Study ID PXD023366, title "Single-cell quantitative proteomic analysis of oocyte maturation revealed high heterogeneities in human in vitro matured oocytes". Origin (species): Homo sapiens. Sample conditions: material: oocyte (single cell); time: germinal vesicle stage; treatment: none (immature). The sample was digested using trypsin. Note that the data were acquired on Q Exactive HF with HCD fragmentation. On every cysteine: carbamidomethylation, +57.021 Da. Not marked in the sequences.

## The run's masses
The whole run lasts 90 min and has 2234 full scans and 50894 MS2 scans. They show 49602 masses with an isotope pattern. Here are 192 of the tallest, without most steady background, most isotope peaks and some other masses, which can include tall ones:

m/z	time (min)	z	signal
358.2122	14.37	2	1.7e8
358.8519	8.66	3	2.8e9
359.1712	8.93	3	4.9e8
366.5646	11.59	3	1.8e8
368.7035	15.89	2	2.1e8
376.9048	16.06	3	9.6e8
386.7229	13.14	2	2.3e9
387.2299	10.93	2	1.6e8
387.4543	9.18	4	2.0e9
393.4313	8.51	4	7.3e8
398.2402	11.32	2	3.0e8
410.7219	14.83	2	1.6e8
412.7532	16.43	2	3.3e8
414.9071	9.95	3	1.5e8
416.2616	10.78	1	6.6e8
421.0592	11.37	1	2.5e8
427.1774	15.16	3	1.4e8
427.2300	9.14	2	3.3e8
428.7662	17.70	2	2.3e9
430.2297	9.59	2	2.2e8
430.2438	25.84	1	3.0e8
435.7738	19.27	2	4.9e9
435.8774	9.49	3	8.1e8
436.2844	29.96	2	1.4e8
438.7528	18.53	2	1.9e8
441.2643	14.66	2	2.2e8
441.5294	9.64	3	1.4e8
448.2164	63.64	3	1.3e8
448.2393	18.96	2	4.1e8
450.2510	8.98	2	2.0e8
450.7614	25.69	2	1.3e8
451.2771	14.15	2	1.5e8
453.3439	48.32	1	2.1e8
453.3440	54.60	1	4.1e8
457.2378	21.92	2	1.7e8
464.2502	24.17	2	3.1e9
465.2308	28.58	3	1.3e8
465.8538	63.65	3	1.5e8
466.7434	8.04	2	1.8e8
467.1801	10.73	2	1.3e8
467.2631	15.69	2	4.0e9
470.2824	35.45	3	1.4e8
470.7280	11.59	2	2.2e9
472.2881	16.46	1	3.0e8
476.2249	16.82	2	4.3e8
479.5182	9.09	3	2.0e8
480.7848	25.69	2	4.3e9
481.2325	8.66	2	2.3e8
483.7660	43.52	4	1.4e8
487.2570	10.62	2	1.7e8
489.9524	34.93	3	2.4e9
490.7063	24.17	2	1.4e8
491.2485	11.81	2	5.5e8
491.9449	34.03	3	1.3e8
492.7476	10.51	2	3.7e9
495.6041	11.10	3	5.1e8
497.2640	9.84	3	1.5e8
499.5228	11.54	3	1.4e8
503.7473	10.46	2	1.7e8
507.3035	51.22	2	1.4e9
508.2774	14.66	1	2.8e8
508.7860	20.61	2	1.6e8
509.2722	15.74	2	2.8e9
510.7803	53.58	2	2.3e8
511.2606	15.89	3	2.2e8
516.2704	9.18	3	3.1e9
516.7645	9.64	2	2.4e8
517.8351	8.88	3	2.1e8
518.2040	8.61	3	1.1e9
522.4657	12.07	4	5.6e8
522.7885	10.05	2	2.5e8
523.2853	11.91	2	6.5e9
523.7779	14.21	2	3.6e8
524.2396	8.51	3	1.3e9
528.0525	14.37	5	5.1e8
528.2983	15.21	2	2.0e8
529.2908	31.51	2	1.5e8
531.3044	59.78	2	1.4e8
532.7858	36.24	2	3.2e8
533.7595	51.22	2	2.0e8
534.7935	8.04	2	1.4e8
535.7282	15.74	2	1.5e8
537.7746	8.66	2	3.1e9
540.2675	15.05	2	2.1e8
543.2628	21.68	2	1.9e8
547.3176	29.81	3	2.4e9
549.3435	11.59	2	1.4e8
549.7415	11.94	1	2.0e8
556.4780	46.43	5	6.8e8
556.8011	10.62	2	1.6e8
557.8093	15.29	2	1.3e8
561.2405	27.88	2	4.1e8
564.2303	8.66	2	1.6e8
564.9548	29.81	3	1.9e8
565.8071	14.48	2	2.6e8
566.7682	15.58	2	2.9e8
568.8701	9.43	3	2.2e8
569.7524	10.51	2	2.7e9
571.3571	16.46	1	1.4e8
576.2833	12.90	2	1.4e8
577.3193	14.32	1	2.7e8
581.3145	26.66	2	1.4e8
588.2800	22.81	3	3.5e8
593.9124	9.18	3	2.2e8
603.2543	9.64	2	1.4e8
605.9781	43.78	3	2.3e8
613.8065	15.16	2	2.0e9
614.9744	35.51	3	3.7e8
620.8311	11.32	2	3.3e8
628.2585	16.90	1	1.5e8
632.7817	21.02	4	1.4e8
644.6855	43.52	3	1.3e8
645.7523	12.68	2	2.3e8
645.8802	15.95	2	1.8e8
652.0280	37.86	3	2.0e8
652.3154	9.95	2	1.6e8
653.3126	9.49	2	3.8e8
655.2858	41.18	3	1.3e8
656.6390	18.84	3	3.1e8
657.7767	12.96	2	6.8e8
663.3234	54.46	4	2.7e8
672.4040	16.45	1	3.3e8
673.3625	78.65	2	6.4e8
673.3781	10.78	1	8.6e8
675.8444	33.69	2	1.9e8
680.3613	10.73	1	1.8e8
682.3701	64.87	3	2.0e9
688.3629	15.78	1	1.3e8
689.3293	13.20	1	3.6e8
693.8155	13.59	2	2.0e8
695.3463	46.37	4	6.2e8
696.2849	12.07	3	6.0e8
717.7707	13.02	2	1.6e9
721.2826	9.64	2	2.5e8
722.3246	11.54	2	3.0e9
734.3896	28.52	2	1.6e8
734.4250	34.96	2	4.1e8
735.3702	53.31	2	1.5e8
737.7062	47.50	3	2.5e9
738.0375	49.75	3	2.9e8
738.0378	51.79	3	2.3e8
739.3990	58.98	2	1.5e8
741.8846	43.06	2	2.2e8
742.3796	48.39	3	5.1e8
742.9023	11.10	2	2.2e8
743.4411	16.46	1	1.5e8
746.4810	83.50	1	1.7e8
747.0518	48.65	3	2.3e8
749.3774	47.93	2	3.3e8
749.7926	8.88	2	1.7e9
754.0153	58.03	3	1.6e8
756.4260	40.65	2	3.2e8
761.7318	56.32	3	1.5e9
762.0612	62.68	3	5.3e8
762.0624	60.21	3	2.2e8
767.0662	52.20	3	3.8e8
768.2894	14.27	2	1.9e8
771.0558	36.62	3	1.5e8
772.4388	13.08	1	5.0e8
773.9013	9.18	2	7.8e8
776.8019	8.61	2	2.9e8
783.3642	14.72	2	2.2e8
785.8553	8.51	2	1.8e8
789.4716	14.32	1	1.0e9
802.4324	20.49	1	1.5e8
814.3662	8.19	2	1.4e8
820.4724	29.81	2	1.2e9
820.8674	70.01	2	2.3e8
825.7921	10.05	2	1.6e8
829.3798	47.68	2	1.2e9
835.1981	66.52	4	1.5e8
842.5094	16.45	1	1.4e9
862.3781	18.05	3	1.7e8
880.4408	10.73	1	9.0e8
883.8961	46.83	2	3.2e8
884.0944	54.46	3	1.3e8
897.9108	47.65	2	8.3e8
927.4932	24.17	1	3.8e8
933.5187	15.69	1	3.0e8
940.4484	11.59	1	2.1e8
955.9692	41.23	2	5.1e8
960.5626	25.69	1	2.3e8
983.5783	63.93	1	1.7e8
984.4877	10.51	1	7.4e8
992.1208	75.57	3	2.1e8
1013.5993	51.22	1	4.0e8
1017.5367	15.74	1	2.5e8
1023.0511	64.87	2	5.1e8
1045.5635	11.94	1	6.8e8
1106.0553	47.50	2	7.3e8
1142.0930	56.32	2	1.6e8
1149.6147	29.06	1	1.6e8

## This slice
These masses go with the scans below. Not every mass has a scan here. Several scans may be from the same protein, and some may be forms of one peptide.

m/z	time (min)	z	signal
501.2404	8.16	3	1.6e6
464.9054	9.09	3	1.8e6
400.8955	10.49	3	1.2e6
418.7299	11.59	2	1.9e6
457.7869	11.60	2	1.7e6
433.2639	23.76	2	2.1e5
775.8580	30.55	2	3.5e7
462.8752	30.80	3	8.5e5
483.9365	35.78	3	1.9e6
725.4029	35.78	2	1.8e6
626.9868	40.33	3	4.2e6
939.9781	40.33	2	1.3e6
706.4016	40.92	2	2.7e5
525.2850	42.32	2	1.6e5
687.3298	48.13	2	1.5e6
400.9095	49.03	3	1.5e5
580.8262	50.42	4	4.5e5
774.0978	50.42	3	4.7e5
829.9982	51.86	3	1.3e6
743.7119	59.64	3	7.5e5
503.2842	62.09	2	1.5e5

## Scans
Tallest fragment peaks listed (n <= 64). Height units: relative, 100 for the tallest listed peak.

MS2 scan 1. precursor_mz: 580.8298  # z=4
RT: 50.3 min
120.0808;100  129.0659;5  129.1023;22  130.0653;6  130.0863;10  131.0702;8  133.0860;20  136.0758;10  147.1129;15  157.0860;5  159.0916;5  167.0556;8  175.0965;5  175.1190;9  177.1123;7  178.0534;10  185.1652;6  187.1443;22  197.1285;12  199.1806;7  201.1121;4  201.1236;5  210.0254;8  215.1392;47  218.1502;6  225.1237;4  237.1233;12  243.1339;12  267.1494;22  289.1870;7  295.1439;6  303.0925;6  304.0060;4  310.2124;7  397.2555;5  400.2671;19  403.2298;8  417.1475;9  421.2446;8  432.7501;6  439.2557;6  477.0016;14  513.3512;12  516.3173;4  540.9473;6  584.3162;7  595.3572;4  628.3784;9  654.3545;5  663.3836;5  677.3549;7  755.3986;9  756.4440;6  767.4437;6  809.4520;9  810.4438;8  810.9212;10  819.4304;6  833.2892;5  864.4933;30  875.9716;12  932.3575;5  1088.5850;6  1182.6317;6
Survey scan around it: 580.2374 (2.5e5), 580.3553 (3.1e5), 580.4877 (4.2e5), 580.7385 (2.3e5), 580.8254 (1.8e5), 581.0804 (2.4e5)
Candidate: EILTLLQGVHQGAGFQDIPKR 0.90
Protein: Translin (TSN, Q15631)
Fragment assignments:
imm. F 120.0808
int. GA 129.0659
y1 175.1190
a2 215.1392
b2-H2O 225.1237
b2 243.1339
y3 400.2671
b4-H2O 439.2557
y4 513.3512
y16^3+ 584.3162
y5 628.3784
y12^2+ 677.3549
y14^2+ 755.3986
y6 756.4440
y15-NH3^2+ 810.9212
y15^2+ 819.4304
y16^2+ 875.9716
y10 1088.5850
Likely also present: FFTYGNFPLEQHLK [z=3] - y1 147.1129, b2 295.1439, y3 397.2555, y5 654.3545, y6 767.4437, y7 864.4933, y10 1182.6317

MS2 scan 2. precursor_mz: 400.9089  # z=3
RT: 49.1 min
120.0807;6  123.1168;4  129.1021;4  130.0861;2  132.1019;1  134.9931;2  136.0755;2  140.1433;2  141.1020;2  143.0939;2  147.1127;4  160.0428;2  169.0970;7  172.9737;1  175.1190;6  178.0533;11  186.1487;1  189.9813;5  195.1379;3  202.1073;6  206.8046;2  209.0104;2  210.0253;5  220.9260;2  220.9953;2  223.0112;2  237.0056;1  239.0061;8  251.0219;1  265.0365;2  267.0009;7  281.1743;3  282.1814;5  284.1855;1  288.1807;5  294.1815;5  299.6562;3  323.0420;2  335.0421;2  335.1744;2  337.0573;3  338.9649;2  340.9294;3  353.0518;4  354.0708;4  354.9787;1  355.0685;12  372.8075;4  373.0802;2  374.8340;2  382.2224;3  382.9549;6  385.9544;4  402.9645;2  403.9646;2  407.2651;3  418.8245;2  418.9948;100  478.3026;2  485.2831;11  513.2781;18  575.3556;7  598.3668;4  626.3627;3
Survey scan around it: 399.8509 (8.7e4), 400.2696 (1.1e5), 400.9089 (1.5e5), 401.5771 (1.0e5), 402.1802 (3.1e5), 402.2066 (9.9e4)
Candidate: DRAGLLPALFK 0.99
Protein: Growth/differentiation factor 9 (GDF9, O60383)
Fragment assignments:
imm. F 120.0807
y1-H2O 129.1021
y1-NH3 130.0861
y1 147.1127
y5^2+ 288.1807
y2 294.1815
y3 407.2651
y4 478.3026
a5 485.2831
b5 513.2781
y5 575.3556
a6 598.3668
b6 626.3627

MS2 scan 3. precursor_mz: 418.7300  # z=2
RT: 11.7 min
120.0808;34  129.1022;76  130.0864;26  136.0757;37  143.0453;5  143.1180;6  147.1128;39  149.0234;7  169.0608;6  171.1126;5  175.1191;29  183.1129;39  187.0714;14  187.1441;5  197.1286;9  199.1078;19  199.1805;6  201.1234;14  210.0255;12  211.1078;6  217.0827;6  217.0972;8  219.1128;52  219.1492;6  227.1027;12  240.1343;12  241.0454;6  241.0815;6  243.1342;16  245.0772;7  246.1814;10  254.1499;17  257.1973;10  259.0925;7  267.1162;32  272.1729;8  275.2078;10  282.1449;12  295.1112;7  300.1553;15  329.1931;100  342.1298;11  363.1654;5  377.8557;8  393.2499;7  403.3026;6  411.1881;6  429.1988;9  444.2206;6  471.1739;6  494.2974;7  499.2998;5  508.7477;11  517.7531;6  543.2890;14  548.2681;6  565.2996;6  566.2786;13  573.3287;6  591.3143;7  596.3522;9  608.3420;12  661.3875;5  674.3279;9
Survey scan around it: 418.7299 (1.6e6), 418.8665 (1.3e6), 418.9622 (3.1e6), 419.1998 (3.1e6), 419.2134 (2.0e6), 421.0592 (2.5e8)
Candidate: EVNTFVK 0.99
Protein: Deoxyguanosine kinase, mitochondrial (DGUOK, Q16854)
Fragment assignments:
imm. F 120.0808
y1-H2O 129.1022
y1-NH3 130.0864
y1 147.1128
a2 201.1234
b2-H2O 211.1078
y2 246.1814
y3 393.2499
y4 494.2974
y5-NH3 591.3143
y5 608.3420
Likely also present: EGLELPEDEEEKKK [z=4] - b2 187.0714, y2 275.2078, b3 300.1553, y3 403.3026, b4 429.1988, y5 661.3875

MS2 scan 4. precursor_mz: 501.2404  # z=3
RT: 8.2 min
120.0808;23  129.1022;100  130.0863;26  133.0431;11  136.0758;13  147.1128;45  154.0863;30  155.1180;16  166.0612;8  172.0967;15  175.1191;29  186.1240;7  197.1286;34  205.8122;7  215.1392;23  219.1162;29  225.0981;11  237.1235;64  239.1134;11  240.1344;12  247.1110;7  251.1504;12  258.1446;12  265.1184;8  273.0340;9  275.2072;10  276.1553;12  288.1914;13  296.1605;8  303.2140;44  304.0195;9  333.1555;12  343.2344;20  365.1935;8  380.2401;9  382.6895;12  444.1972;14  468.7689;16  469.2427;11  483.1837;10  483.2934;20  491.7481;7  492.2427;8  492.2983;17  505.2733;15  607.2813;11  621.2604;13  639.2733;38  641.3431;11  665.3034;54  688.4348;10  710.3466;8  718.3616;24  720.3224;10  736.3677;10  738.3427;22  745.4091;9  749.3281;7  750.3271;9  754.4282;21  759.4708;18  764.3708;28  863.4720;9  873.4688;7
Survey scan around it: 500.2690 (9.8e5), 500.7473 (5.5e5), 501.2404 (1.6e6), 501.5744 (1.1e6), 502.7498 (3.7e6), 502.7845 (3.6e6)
Candidate: HTEDVGVVCSDKR 0.99
Protein: Lysyl oxidase homolog 2 (LOXL2, Q9Y4K0)
Fragment assignments:
imm. C(cam) 133.0431
y1 175.1191
b2 239.1134
y2 303.2140
y5^2+ 333.1555
y6^2+ 382.6895
b4 483.1837
y4 505.2733
b6-H2O 621.2604
b6 639.2733
y5 665.3034
a7 710.3466
b7 738.3427
y6 764.3708

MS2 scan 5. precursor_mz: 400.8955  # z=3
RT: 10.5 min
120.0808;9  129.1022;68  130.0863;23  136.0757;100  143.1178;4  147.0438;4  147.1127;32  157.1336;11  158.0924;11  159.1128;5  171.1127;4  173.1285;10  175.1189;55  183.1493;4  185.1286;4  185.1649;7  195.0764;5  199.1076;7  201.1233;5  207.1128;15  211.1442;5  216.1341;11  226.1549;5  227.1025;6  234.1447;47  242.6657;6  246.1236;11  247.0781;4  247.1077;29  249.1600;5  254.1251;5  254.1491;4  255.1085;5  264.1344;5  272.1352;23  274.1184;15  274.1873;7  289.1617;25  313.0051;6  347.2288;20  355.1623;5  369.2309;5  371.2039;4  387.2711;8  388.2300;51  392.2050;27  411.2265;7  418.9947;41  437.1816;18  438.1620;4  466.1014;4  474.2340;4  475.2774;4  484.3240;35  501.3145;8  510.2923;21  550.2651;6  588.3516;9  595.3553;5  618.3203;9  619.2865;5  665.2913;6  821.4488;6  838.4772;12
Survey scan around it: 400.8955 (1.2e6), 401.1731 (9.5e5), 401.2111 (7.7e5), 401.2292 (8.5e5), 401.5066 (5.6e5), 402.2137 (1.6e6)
Candidate: AYKPEQPLVR 0.99
Protein: Lysyl oxidase homolog 2 (LOXL2, Q9Y4K0)
Fragment assignments:
imm. Y 136.0757
y1-NH3 158.0924
y1 175.1189
a2 207.1128
y4^2+ 242.6657
y2 274.1873
int. PEQ 355.1623
y3 387.2711
y7-NH3^2+ 411.2265
y8-NH3^2+ 475.2774
y4 484.3240
y5-NH3 595.3553
y7-NH3 821.4488
y7 838.4772

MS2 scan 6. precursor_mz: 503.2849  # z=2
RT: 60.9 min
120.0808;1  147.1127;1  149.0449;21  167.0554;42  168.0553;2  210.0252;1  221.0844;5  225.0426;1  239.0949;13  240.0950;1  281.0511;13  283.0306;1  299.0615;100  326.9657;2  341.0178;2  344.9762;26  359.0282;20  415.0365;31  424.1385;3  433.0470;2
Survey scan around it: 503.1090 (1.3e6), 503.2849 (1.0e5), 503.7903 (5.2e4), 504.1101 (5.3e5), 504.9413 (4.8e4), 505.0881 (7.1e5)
Candidate: IPDAVSYIK 0.30
Protein: E3 UFM1-protein ligase 1 (UFL1, O94874), if the peptide is right
Fragment assignments:
y1 147.1127

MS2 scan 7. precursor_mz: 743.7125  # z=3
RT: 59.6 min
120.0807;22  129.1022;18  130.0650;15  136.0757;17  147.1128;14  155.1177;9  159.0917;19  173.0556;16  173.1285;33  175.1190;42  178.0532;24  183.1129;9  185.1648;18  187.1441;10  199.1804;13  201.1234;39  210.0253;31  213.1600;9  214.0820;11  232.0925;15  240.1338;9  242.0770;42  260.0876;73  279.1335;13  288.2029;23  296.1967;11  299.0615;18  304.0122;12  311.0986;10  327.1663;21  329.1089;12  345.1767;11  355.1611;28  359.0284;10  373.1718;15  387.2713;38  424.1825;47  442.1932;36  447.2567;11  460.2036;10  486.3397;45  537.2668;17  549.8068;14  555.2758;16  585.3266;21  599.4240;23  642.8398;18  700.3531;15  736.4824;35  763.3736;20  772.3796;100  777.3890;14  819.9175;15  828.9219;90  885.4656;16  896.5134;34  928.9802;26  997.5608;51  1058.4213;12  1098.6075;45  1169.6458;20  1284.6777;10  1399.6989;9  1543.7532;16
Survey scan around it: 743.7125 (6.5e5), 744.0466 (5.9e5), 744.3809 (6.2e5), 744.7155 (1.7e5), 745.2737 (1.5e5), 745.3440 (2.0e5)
Candidate: DGSISILGSDDATTCHIVVLR 0.99
Protein: Protein N-terminal asparagine amidohydrolase (NTAN1, Q96AB6)
Fragment assignments:
b2 173.0556
int. SI-CO 173.1285
y1 175.1190
int. SI-H2O 183.1129
int. IV-CO 185.1648
int. SI 201.1234
int. IV 213.1600
a3 232.0925
b3-H2O 242.0770
b3 260.0876
y2 288.2029
a4 345.1767
b4-H2O 355.1611
b4 373.1718
y3 387.2713
b5-H2O 442.1932
b5 460.2036
y4 486.3397
y9^2+ 549.8068
b6-H2O 555.2758
y10^2+ 585.3266
y5 599.4240
y11^2+ 642.8398
y12^2+ 700.3531
y6 736.4824
y14-H2O^2+ 763.3736
y14^2+ 772.3796
y15-H2O^2+ 819.9175
y15^2+ 828.9219
y16^2+ 885.4656
y7 896.5134
y17^2+ 928.9802
y8 997.5608
y9 1098.6075
y10 1169.6458
y11 1284.6777
y12 1399.6989
y14 1543.7532

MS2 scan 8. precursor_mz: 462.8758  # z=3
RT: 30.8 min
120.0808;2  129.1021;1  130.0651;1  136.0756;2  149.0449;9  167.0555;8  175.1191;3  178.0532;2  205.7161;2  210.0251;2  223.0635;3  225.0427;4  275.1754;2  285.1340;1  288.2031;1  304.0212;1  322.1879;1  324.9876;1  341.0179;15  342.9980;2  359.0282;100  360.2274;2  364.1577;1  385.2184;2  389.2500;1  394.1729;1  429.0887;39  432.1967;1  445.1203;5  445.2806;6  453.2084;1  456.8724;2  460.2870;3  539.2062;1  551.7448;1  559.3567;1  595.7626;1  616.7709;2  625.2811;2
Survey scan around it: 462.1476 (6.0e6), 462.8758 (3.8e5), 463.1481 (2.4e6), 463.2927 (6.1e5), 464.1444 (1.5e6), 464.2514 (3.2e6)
Candidate: HFSVEGQLEFR plus a calcium ion in place of two protons (+37.947 Da), site not determined 0.40
Protein: Heat shock protein HSP 90-alpha (HSP90AA1, P07900) (or a close relative), if the peptide is right
Fragment assignments:
imm. F 120.0808
y1 175.1191
b2 285.1340
y2 322.1879
y6^2+ 394.1729
precursor-H2O^3+ 456.8724
y9^2+ 551.7448
y10-NH3^2+ 616.7709
y10^2+ 625.2811

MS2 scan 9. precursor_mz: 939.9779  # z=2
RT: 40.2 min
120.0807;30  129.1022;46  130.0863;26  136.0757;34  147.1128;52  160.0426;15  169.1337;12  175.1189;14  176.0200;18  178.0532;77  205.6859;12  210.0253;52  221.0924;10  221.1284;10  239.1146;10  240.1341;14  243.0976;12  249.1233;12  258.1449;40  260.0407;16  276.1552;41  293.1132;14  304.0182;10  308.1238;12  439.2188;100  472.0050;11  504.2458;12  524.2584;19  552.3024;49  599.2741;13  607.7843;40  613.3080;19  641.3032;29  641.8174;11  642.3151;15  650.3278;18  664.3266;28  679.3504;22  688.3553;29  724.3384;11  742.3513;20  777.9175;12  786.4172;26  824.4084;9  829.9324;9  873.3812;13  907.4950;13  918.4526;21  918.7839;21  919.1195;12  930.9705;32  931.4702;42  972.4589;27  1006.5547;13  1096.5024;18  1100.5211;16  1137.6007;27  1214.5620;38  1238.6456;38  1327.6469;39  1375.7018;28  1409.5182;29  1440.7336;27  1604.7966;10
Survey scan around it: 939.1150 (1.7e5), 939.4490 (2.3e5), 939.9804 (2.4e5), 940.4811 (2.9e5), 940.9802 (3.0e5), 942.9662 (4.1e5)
Candidate: YGSPVHTMVQNIIYEK 0.99
Protein: Growth/differentiation factor 9 (GDF9, O60383)
Fragment assignments:
y1-H2O 129.1022
y1-NH3 130.0863
imm. Y 136.0757
y1 147.1128
b2 221.0924
int. HT 239.1146
y2-H2O 258.1449
y2 276.1552
int. YE 293.1132
b3 308.1238
y3 439.2188
b5 504.2458
y4 552.3024
b11-NH3^2+ 599.2741
b11^2+ 607.7843
a6 613.3080
b6 641.3032
b12^2+ 664.3266
y11-H2O^2+ 679.3504
y11^2+ 688.3553
b7-H2O 724.3384
b7 742.3513
y13^2+ 786.4172
y14^2+ 829.9324
y7 907.4950
precursor-H2O^2+ 930.9705
precursor-H2O^2+ iso1 931.4702
b9 972.4589
y8 1006.5547
b10 1100.5211
y9 1137.6007
b11 1214.5620
y10 1238.6456
b12 1327.6469
y11 1375.7018
b13 1440.7336

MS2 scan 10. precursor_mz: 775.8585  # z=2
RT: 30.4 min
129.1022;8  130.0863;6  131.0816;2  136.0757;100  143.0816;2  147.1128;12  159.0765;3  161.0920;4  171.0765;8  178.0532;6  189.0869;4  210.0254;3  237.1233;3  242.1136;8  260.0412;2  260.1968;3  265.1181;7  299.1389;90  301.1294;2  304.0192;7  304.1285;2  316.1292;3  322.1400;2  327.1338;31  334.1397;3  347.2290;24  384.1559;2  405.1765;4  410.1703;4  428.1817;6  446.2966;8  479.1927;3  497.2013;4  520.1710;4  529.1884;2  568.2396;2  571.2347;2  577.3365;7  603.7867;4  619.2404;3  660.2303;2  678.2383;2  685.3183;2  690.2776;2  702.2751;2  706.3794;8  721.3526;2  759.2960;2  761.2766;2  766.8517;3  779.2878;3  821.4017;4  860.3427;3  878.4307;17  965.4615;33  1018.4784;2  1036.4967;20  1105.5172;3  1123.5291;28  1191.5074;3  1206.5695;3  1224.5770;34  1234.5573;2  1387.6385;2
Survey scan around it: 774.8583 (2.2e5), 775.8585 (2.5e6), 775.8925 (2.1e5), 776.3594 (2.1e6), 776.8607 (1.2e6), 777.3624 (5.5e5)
Candidate: YYTSASGDEMVSLK 0.99
Protein: Heat shock protein HSP 90-alpha (HSP90AA1, P07900)
Fragment assignments:
y1-H2O 129.1022
y1-NH3 130.0863
int. SA-CO 131.0816
imm. Y 136.0757
y1 147.1128
int. SA 159.0765
int. TS-CO 161.0920
int. TS-H2O 171.0765
int. TS 189.0869
int. YT-CO 237.1233
y2 260.1968
int. YT 265.1181
a2 299.1389
b2 327.1338
y3 347.2290
b3-H2O 410.1703
b3 428.1817
y4 446.2966
b4-H2O 497.2013
b5-H2O 568.2396
y5 577.3365
y12-H2O^2+ 603.7867
y13-H2O^2+ 685.3183
y6 706.3794
precursor-H2O^2+ 766.8517
y7 821.4017
y8 878.4307
y9 965.4615
y10-H2O 1018.4784
y10 1036.4967
y11-H2O 1105.5172
y11 1123.5291
y12-H2O 1206.5695
y12 1224.5770
y13 1387.6385

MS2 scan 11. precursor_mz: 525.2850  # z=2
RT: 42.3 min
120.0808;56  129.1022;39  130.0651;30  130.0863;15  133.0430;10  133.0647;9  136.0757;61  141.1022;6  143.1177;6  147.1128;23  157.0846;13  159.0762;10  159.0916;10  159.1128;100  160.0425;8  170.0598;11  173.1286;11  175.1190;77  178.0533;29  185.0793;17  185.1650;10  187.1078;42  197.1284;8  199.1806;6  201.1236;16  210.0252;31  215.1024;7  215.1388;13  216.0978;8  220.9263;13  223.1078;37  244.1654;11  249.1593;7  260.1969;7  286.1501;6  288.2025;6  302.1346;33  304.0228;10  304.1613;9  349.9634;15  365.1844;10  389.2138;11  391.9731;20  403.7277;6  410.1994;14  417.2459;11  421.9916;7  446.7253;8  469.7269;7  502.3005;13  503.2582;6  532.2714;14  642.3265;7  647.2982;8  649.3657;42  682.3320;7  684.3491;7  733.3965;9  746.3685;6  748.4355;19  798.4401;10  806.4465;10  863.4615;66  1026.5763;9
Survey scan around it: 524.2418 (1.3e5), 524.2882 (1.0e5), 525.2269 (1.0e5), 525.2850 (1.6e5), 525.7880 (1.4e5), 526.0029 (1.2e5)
Candidate: SVDVFLVDR 0.99
Protein: Tudor domain-containing protein 6 (TDRD6, O60522)
Fragment assignments:
imm. F 120.0808
a2 159.1128
y1 175.1190
b2 187.1078
b3 302.1346
y3 389.2138
y4 502.3005
y5 649.3657
y6 748.4355
y7 863.4615

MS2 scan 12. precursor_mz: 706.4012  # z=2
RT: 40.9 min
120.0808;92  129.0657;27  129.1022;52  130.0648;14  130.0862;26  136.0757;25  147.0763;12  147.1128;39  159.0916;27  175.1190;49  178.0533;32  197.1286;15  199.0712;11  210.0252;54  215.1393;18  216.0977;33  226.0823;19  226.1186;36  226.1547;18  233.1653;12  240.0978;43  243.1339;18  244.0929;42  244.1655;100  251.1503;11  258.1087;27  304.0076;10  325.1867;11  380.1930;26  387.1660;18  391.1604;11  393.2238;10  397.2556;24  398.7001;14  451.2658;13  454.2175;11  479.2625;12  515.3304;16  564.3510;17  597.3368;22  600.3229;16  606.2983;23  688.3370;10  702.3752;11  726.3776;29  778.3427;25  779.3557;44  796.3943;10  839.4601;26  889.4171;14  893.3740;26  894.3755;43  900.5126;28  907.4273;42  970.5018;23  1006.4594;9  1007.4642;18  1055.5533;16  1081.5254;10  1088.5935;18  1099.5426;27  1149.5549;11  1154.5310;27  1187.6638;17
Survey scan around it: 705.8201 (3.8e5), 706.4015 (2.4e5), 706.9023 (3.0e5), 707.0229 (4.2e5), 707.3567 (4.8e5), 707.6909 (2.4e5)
Candidate: NEFTITHVLIPK 0.90
Protein: STAM-binding protein (STAMBP, O95630)
Fragment assignments:
imm. F 120.0808
y1-H2O 129.1022
y1-NH3 130.0862
y1 147.1128
a2 216.0977
b2-H2O 226.0823
y2-H2O 226.1547
b2 244.0929
y2 244.1655
b3 391.1604
int. ITHV 451.2658
b6-H2O 688.3370
b9 1055.5533
Likely also present: EQFLDGDGWTSR [z=2] - y1 175.1190, b2 258.1087, y5 606.2983, y7 778.3427, y8 893.3740, y9 1006.4594

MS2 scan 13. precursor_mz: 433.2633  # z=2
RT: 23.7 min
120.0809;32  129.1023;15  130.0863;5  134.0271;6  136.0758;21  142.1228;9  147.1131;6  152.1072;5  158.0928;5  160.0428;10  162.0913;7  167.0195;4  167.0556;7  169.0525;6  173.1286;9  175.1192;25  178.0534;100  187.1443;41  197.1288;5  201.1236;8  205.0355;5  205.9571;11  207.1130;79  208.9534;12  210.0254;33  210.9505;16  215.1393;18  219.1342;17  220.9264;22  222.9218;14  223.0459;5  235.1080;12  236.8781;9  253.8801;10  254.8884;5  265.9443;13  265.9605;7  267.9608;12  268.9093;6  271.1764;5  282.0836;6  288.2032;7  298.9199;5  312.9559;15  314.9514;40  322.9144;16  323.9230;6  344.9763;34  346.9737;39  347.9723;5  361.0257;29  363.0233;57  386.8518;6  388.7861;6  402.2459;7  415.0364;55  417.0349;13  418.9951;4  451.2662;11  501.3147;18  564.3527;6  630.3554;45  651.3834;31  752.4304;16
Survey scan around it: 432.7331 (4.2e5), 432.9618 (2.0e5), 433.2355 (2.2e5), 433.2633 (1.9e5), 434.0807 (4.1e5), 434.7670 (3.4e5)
Candidate: LTSLYLR 0.90; alternatively LTSLYIR 0.05
I/L variants: identical fragment masses.
Protein: Leucine-rich repeat neuronal protein 4 (LRRN4, Q8WUT4) (or a close relative)
Fragment assignments (best match):
imm. Y 136.0758
y1-NH3 158.0928
y1 175.1192
a2 187.1443
b2-H2O 197.1288
b2 215.1393
y2-NH3 271.1764
y2 288.2032
y3 451.2662
y4 564.3527
y5 651.3834
y6 752.4304

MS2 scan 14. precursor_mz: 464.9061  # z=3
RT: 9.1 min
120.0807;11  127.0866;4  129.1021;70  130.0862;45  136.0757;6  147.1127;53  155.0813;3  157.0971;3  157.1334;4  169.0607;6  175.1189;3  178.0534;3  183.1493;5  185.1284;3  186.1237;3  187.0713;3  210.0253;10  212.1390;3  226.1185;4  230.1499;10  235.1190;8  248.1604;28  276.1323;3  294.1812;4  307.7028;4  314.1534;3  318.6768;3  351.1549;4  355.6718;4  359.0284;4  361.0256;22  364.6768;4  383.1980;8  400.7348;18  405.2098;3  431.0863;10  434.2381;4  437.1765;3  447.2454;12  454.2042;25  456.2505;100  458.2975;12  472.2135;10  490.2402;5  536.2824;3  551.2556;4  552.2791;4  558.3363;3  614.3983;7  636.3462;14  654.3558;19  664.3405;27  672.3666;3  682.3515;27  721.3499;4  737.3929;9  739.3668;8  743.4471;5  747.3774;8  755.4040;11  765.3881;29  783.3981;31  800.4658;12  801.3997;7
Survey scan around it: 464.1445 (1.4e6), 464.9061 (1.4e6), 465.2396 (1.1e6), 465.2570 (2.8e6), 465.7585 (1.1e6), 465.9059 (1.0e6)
Candidate: HPSPAHTLFSGNK 0.99
Protein: Protein N-terminal asparagine amidohydrolase (NTAN1, Q96AB6)
Fragment assignments:
imm. F 120.0807
y1-H2O 129.1021
y1-NH3 130.0862
y1 147.1127
b2 235.1190
b6^2+ 314.1534
b7-H2O^2+ 355.6718
b7^2+ 364.6768
y4 405.2098
b5 490.2402
y10^2+ 536.2824
y5 552.2791

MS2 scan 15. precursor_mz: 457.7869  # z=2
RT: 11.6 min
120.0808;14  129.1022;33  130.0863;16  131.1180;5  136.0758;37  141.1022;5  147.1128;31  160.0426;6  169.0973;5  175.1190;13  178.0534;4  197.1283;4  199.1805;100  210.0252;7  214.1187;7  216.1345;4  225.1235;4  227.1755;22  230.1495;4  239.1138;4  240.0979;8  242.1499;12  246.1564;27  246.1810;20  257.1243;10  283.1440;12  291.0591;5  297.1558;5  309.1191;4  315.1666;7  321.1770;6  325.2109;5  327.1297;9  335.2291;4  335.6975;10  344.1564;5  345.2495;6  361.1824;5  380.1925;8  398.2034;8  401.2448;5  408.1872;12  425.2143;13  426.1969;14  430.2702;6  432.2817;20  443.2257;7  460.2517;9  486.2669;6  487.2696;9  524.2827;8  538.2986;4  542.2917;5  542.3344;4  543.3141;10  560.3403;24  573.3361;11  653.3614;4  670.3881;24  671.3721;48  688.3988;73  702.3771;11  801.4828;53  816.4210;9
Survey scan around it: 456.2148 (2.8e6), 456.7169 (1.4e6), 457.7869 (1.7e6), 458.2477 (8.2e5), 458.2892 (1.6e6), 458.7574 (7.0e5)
Candidate: ILQQSVVK 0.99
Protein: Phosducin-like protein 3 (PDCL3, Q9H2J4)
Fragment assignments:
y1-H2O 129.1022
y1-NH3 130.0863
y1 147.1128
a2 199.1805
b2 227.1755
int. LQ 242.1499
y2 246.1810
int. QQ 257.1243
int. QSV-H2O 297.1558
int. QSV 315.1666
y6-H2O^2+ 335.6975
int. QQS 344.1564
y3 345.2495
y7^2+ 401.2448
y4 432.2817
int. QQSV 443.2257
y5-H2O 542.3344
y5-NH3 543.3141
y5 560.3403
y6-H2O 670.3881
y6-NH3 671.3721
y6 688.3988
y7 801.4828

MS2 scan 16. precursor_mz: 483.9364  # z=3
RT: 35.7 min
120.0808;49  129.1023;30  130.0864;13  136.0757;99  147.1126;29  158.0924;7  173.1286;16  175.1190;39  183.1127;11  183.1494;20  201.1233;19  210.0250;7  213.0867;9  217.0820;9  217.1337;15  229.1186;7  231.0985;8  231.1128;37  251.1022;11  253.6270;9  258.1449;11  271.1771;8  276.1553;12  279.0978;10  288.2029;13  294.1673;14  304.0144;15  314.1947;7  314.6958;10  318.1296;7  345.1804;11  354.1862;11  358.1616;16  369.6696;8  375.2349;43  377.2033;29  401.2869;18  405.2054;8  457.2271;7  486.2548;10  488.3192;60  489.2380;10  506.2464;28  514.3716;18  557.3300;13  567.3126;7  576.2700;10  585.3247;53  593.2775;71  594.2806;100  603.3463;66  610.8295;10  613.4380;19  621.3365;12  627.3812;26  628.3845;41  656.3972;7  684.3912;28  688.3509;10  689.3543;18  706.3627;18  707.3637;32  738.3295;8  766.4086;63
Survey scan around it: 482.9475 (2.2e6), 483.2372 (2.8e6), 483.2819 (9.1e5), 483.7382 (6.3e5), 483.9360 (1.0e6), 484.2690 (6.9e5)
Candidate: KVEEVVYDLSIR 0.99
Protein: Translin (TSN, Q15631)
Fragment assignments:
imm. Y 136.0757
y1-NH3 158.0924
y1 175.1190
y2-NH3 271.1771
y2 288.2029
int. VEE 358.1616
y3 375.2349
int. VEEV 457.2271
b4 486.2548
y4 488.3192
a5 557.3300
b5-H2O 567.3126
b5 585.3247
y5 603.3463
a6 656.3972
b6 684.3912
y6 766.4086

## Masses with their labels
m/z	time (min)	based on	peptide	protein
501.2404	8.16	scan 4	HTEDVGVVCSDKR	LOXL2
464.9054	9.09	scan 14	HPSPAHTLFSGNK	NTAN1
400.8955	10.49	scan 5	AYKPEQPLVR	LOXL2
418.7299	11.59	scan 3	EVNTFVK	DGUOK
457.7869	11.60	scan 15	ILQQSVVK	PDCL3
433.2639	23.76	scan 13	LTSLYLR	LRRN4 (or a close relative)
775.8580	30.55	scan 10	YYTSASGDEMVSLK	HSP90AA1
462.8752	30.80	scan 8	HFSVEGQLEFR with a calcium ion in place of two protons (+37.947 Da) (unlocalised) (only a guess)	HSP90AA1 (or a close relative), if the peptide is right
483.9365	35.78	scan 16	KVEEVVYDLSIR	TSN
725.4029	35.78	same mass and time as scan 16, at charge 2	KVEEVVYDLSIR	TSN
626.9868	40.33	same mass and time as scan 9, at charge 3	YGSPVHTMVQNIIYEK	GDF9
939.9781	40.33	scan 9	YGSPVHTMVQNIIYEK	GDF9
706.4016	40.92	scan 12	NEFTITHVLIPK	STAMBP
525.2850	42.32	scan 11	SVDVFLVDR	TDRD6
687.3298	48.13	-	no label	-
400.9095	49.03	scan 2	DRAGLLPALFK	GDF9
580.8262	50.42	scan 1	EILTLLQGVHQGAGFQDIPKR	TSN
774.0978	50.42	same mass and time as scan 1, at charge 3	EILTLLQGVHQGAGFQDIPKR	TSN
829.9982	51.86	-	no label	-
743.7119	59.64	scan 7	DGSISILGSDDATTCHIVVLR	NTAN1
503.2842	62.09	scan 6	IPDAVSYIK (only a guess)	UFL1, if the peptide is right

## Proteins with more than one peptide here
- Scans 1 and 16: 2 peptides of Translin (TSN, Q15631). These scans cover residues 37-57 and 204-215 of its 228 residues.
- Scans 2 and 9: 2 peptides of Growth/differentiation factor 9 (GDF9, O60383). These scans cover residues 57-67 and 394-409 of its 454 residues.
- Scans 4 and 5: 2 peptides of Lysyl oxidase homolog 2 (LOXL2, Q9Y4K0). These scans cover residues 150-162 and 318-327 of its 774 residues.
- Scans 7 and 14: 2 peptides of Protein N-terminal asparagine amidohydrolase (NTAN1, Q96AB6). These scans cover residues 61-81 and 278-290 of its 310 residues.